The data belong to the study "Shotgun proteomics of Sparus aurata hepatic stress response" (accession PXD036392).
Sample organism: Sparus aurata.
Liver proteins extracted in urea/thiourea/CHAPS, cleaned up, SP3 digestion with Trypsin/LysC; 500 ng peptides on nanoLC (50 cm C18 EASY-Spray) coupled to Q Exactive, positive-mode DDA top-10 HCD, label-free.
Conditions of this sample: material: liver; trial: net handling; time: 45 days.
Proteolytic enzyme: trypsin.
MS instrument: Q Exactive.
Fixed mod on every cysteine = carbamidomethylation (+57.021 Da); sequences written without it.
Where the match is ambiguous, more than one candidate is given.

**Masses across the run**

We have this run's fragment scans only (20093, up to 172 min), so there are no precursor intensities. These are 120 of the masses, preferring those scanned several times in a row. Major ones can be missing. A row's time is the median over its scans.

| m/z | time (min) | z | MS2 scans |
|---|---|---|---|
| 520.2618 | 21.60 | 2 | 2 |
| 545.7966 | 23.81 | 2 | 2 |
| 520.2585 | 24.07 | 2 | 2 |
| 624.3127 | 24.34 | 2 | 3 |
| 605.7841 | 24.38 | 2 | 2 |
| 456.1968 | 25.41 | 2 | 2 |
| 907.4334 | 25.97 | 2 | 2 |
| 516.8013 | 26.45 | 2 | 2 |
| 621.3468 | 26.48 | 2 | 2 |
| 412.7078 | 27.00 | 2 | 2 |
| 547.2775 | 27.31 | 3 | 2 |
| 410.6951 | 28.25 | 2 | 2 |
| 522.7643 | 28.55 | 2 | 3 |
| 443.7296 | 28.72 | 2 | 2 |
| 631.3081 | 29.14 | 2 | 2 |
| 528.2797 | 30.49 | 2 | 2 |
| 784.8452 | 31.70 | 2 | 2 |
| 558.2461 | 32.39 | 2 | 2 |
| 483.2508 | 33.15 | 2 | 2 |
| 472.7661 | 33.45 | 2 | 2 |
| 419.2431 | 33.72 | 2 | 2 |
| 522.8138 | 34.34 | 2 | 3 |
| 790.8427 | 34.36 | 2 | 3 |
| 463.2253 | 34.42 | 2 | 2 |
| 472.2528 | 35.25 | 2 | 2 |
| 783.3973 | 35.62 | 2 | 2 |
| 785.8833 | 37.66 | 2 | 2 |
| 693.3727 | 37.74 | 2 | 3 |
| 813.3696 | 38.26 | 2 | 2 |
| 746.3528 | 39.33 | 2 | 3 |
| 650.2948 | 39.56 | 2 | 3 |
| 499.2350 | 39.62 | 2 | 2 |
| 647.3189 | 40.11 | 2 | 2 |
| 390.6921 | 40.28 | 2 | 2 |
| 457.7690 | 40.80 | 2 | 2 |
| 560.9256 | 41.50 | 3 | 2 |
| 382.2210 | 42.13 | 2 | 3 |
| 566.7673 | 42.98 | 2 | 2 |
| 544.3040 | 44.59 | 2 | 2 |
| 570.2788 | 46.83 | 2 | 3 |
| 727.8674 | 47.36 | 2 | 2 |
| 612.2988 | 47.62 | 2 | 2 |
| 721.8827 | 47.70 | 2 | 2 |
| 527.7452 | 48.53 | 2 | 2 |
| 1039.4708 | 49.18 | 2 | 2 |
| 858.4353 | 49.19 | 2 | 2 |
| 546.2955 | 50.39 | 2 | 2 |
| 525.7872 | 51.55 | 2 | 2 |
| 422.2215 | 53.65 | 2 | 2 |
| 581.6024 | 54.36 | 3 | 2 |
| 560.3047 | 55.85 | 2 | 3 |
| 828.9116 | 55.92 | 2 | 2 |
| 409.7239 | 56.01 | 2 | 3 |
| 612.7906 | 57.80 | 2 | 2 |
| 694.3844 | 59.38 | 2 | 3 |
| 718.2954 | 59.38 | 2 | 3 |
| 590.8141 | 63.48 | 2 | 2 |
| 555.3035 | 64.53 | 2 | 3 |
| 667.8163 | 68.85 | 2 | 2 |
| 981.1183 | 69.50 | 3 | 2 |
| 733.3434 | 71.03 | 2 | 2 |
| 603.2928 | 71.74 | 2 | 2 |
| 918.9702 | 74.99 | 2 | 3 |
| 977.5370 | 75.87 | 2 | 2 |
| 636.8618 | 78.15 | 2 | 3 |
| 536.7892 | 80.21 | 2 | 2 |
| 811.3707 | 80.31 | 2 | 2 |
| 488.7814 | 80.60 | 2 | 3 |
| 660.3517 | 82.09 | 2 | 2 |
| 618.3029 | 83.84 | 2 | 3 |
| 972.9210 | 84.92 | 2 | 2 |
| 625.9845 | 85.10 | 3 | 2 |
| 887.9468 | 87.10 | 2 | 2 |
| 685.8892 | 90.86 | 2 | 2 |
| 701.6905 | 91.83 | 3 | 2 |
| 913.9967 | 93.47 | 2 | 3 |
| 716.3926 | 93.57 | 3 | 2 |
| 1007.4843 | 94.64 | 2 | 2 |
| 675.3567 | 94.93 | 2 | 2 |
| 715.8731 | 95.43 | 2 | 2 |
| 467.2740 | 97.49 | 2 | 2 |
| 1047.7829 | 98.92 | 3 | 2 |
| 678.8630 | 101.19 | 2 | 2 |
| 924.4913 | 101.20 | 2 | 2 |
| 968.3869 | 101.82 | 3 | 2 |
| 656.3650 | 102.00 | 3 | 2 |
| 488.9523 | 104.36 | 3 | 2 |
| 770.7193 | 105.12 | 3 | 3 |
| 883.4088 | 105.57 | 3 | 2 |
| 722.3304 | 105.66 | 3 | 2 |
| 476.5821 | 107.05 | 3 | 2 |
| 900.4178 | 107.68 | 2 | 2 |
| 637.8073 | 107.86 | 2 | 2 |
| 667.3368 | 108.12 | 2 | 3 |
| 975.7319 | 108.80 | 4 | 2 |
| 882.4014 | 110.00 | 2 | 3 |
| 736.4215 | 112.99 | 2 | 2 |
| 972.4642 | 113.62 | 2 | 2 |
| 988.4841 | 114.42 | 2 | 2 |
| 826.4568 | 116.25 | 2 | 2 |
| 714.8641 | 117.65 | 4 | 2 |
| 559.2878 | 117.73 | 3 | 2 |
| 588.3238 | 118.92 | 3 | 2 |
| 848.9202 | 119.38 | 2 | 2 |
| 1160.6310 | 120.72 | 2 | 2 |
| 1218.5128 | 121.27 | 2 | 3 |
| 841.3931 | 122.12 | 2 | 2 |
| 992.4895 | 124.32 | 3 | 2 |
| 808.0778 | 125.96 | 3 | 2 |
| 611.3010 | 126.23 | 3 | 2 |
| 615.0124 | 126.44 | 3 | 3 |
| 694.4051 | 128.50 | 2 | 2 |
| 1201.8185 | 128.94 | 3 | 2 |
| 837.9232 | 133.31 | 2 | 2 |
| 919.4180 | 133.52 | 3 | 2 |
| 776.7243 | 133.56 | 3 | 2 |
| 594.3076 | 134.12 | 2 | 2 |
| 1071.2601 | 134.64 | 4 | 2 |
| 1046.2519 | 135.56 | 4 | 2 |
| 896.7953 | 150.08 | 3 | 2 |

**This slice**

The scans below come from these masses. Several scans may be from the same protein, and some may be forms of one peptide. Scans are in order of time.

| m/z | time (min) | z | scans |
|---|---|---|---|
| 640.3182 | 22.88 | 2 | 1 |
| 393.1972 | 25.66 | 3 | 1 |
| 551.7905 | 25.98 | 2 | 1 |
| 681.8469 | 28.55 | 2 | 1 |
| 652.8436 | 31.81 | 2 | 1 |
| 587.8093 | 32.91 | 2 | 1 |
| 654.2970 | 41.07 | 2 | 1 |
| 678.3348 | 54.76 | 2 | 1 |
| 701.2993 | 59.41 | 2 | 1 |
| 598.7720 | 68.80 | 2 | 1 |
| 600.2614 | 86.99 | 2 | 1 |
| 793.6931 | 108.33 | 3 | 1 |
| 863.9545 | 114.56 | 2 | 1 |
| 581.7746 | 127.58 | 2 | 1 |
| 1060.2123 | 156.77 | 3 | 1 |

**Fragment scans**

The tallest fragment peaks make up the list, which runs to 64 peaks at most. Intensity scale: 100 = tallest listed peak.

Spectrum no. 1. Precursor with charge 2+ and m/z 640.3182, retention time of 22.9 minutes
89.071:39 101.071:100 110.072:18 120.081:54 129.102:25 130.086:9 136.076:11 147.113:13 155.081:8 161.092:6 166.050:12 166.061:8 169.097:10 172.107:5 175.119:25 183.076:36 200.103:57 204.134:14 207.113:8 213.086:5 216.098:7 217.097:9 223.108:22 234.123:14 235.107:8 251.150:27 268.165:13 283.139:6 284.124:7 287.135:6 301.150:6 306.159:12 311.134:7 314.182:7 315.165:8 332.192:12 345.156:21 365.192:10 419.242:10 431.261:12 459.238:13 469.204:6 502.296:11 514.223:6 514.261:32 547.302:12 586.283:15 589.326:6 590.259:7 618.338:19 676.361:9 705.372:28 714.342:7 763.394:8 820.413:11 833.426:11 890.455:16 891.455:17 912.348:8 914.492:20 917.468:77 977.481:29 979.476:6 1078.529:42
Match: FSQPGSSSAVQGK
Confidence: 99%
Fragment assignments: 101.07: imm. Q | 120.08: imm. F | 129.10: y1-H2O | 130.09: y1-NH3 | 147.11: y1 | 204.13: y2 | 207.11: a2 | 217.10: b2-H2O | 235.11: b2 | 283.14: QPG internal | 314.18: y3-H2O | 315.17: y3-NH3 | 332.19: y3 | 345.16: b3-H2O | 431.26: y4 | 459.24: y10++ | 502.30: y5 | 514.26: y11-H2O++ | 589.33: y6 | 676.36: y7 | 763.39: y8 | 820.41: y9 | 917.47: y10

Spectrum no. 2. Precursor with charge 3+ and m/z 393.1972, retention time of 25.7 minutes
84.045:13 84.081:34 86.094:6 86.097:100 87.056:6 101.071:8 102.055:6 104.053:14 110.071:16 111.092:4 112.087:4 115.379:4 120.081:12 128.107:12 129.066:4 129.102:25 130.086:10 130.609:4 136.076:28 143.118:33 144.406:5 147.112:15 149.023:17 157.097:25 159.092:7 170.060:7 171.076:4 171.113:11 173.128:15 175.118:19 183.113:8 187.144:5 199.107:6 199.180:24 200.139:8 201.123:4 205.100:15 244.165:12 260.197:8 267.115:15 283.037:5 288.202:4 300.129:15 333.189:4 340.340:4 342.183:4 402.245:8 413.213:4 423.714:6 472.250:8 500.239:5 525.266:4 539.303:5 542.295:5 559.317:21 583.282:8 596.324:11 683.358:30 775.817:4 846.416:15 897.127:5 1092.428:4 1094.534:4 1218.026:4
Match: VTMYSGHNLR
Confidence: 99%
Fragment assignments: 86.10: imm. L/I | 87.06: imm. N | 104.05: imm. M | 110.07: imm. H | 112.09: imm. R-NH3 | 136.08: imm. Y | 173.13: a2 | 175.12: y1 | 183.11: b2-H2O | 201.12: b2 | 288.20: y2 | 342.18: y6++ | 402.25: y3 | 423.71: y7++ | 539.30: y4 | 596.32: y5 | 683.36: y6 | 846.42: y7

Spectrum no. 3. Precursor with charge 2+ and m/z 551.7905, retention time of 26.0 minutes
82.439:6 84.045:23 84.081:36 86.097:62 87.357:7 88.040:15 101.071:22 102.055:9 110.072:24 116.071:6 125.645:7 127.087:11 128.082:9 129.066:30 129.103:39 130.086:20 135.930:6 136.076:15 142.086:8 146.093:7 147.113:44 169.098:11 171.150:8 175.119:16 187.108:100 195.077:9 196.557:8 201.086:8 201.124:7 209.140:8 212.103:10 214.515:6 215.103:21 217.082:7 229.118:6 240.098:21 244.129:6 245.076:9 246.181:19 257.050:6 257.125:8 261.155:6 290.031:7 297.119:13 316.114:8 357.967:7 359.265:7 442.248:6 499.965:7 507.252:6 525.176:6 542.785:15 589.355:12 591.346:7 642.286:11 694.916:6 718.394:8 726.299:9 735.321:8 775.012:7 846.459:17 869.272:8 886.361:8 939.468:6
Match: QQGAETELVK
Confidence: 99%
Fragment assignments: 84.05: imm. E-H2O | 84.08: imm. K-NH3 | 86.10: imm. L/I | 101.07: a1 | 102.06: imm. E | 129.10: y1-H2O | 130.09: y1-NH3 | 147.11: y1 | 240.10: b2-NH3 | 246.18: y2 | 257.13: b2 | 297.12: b3-NH3 | 359.27: y3 | 542.79: p-H2O++ | 589.36: y5 | 718.39: y6 | 726.30: b7-H2O | 846.46: y8

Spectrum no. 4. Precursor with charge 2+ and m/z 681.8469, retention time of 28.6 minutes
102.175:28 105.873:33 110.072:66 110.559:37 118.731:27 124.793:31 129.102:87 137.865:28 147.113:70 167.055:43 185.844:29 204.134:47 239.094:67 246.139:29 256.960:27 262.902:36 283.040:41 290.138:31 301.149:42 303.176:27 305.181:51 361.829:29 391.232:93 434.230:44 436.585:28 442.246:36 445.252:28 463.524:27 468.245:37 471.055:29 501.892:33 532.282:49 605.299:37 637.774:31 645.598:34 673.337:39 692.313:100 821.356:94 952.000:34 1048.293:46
Match: KGDVLNMHYTGK
Confidence: 99%
Fragment assignments: 110.07: imm. H | 129.10: y1-H2O | 147.11: y1 | 204.13: y2 | 301.15: b3 | 305.18: y3 | 468.25: y4 | 605.30: y5 | 673.34: p-NH3++

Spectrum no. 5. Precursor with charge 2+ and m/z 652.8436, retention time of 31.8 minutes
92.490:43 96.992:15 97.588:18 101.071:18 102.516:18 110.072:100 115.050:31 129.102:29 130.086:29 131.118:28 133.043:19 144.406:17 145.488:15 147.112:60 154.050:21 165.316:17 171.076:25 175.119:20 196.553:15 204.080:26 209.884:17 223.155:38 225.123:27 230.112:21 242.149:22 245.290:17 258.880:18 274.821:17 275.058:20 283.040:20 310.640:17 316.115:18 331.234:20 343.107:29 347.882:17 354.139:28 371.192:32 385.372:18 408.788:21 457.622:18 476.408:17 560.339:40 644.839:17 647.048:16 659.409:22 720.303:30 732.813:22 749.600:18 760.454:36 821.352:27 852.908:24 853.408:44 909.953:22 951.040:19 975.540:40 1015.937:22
Match: GGNTSQTVTQALK
Confidence: 99%
Fragment assignments: 101.07: imm. Q | 115.05: b2 | 129.10: y1-H2O | 130.09: y1-NH3 | 147.11: y1 | 331.23: y3 | 560.34: y5 | 659.41: y6 | 760.45: y7 | 975.54: y9

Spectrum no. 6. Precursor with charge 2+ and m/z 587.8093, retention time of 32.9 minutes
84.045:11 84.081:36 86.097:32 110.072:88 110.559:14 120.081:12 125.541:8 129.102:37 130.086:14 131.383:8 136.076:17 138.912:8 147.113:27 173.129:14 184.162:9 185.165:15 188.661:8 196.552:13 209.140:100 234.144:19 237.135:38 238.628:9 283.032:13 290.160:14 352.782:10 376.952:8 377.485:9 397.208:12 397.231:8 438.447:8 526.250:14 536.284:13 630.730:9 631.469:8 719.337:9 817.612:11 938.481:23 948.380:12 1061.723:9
Match: HVAEVLEYSK
Confidence: 99%
Fragment assignments: 84.05: imm. E-H2O | 84.08: imm. K-NH3 | 86.10: imm. L/I | 110.07: imm. H | 129.10: y1-H2O | 130.09: y1-NH3 | 136.08: imm. Y | 147.11: y1 | 209.14: a2 | 234.14: y2 | 237.14: b2 | 290.16: b3-H2O | 397.21: y3 | 526.25: y4 | 536.28: b5 | 938.48: y8

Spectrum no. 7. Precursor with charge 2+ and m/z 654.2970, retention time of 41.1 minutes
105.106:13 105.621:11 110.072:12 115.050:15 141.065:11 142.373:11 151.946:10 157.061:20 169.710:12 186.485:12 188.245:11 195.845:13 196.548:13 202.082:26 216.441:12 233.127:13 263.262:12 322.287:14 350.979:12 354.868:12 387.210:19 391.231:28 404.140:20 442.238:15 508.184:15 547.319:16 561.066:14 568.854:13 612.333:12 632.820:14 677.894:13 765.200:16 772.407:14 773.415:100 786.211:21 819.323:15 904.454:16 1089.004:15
Match: NSSDMPETITGR
Confidence: 90%
Fragment assignments: 202.08: b2 | 387.21: y7++ | 404.14: b4 | 547.32: y5 | 773.42: y7 | 904.45: y8

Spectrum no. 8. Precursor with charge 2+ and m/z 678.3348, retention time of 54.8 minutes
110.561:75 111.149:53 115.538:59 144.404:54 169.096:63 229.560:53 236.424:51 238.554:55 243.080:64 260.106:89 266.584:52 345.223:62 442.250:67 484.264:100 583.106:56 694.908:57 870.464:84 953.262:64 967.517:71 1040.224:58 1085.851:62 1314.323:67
Match: VCEPPDEVAAIR
Confidence: 90%
Fragment assignments: 260.11: b2 | 484.26: y9++ | 870.46: y8 | 967.52: y9

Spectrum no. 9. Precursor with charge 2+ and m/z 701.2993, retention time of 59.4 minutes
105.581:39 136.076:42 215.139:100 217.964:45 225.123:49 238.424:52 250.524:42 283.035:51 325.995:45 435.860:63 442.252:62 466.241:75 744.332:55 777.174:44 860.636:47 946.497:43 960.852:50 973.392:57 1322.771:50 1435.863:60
Match: ELGENDYDSGFR
Confidence: 90%
Fragment assignments: 136.08: imm. Y | 215.14: a2 | 225.12: b2-H2O | 466.24: y4 | 744.33: y6 | 973.39: y8

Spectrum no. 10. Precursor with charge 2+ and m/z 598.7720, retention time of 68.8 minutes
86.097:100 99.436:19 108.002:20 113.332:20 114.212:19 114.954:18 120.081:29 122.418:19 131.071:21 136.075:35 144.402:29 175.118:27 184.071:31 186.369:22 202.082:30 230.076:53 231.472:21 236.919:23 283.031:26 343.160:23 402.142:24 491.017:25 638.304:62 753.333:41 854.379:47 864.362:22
Match: NDLTDGFVCR
Confidence: 99%
Fragment assignments: 86.10: imm. L/I | 120.08: imm. F | 175.12: y1 | 202.08: a2 | 230.08: b2 | 343.16: b3 | 638.30: y5 | 753.33: y6 | 854.38: y7

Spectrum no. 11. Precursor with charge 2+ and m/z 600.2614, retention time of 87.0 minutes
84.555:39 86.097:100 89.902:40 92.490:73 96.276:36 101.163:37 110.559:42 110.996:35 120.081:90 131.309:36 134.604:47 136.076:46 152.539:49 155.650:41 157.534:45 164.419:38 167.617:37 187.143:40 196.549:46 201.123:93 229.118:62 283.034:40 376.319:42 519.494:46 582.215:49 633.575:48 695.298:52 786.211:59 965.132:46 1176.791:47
Match: DIFEICCSR
Confidence: 90%
Fragment assignments: 86.10: imm. L/I | 120.08: imm. F | 201.12: a2 | 229.12: b2 | 582.22: y4 | 695.30: y5

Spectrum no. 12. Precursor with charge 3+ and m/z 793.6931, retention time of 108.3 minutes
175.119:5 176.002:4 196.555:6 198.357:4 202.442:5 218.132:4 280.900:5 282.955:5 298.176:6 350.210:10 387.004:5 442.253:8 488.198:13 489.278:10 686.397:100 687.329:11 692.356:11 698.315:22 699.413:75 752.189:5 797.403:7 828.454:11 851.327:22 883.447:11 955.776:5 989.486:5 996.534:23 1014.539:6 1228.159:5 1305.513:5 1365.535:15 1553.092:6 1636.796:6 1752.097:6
Match: WYDRDDPSGTGDWEPLSNLR
Confidence: 90%
Fragment assignments: 175.12: y1 | 298.18: PLS internal | 350.21: y6++ | 489.28: y4 | 699.41: y6 | 828.45: y7 | 851.33: b6 | 996.53: y8-H2O | 1014.54: y8 | 1365.54: b12

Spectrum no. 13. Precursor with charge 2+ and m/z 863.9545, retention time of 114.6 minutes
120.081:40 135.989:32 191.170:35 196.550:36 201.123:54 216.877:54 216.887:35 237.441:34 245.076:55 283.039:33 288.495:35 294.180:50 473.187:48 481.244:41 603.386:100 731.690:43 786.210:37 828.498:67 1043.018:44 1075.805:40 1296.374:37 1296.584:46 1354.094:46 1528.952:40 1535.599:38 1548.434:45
Match: DLDELQANPQPLVFK
Confidence: 90%
Fragment assignments: 120.08: imm. F | 201.12: a2 | 294.18: y2 | 473.19: b4 | 603.39: y5 | 828.50: y7

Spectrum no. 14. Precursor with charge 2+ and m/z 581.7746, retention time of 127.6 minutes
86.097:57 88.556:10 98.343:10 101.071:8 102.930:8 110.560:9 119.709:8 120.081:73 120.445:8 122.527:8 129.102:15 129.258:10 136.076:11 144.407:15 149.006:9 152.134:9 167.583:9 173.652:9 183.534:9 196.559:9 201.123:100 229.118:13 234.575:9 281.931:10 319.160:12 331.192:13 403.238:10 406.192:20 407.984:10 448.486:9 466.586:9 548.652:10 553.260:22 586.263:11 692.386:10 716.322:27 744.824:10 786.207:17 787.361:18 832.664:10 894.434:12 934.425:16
Match: DIFAYFSGDK
Confidence: 99%
Fragment assignments: 86.10: imm. L/I | 120.08: imm. F | 129.10: y1-H2O | 136.08: imm. Y | 201.12: a2 | 229.12: b2 | 319.16: y3 | 406.19: y4 | 553.26: y5 | 716.32: y6 | 787.36: y7 | 934.43: y8

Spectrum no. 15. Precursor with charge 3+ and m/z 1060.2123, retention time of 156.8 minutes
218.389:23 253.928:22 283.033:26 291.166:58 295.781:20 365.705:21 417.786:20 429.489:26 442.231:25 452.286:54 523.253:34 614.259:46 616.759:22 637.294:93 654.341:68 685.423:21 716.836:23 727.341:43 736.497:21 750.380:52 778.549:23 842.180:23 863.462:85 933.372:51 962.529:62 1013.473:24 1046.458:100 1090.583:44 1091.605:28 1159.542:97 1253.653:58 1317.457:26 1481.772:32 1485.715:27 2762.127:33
Match: FGDPECQVLLPLLQSDLYQVILNTMSGK
Confidence: 90%
Fragment assignments: 291.17: y3 | 452.29: PLLQ internal | 523.25: y5 | 614.26: PECQV internal | 637.29: y6 | 654.34: PLLQSD internal | 727.34: PECQVL internal | 750.38: y7 | 863.46: y8 | 933.37: b8 | 962.53: y9 | 1046.46: b9 | 1090.58: y10 | 1159.54: b10 | 1253.65: y11 | 1481.77: y13

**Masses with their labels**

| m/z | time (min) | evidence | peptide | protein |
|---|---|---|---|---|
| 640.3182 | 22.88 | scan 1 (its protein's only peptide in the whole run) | FSQPGSSSAVQGK | LMF1 (rests on one peptide) |
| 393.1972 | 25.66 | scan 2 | VTMYSGHNLR | f11r.1 |
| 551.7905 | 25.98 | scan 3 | QQGAETELVK | NOP2 |
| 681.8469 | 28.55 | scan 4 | KGDVLNMHYTGK | FKBP2 |
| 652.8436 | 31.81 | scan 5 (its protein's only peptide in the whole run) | GGNTSQTVTQALK | RPF2 (rests on one peptide) |
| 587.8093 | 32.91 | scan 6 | HVAEVLEYSK | EIF2S1 |
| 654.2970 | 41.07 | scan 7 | NSSDMPETITGR | HM13 |
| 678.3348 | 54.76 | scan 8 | VCEPPDEVAAIR | SIAE |
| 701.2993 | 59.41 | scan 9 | ELGENDYDSGFR | HM13 |
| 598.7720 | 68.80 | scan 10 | NDLTDGFVCR | WxxW domain-containing protein (A0A671WFM9) |
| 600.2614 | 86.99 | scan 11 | DIFEICCSR | SIAE |
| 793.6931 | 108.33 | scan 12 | WYDRDDPSGTGDWEPLSNLR | WxxW domain-containing protein (A0A671WFM9) |
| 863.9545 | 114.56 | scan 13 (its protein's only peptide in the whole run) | DLDELQANPQPLVFK | AIP (rests on one peptide) |
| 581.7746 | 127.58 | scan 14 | DIFAYFSGDK | TXNDC17 |
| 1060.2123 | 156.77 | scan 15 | FGDPECQVLLPLLQSDLYQVILNTMSGK | GART |

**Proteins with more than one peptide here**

- Scans 7 and 9: 2 peptides of Histocompatibility (minor) 13 (HM13, A0A671YRY8). These scans cover residues 77-100 of its 395 residues.
- Scans 8 and 11: 2 peptides of Sialic acid acetylesterase (SIAE, A0A671VDY6). These scans cover residues 430-438 and 468-479 of its 520 residues.
- Scans 10 and 12: 2 peptides of WxxW domain-containing protein (LOC115573656, A0A671WFM9). These scans cover residues 135-144 and 178-197 of its 266 residues.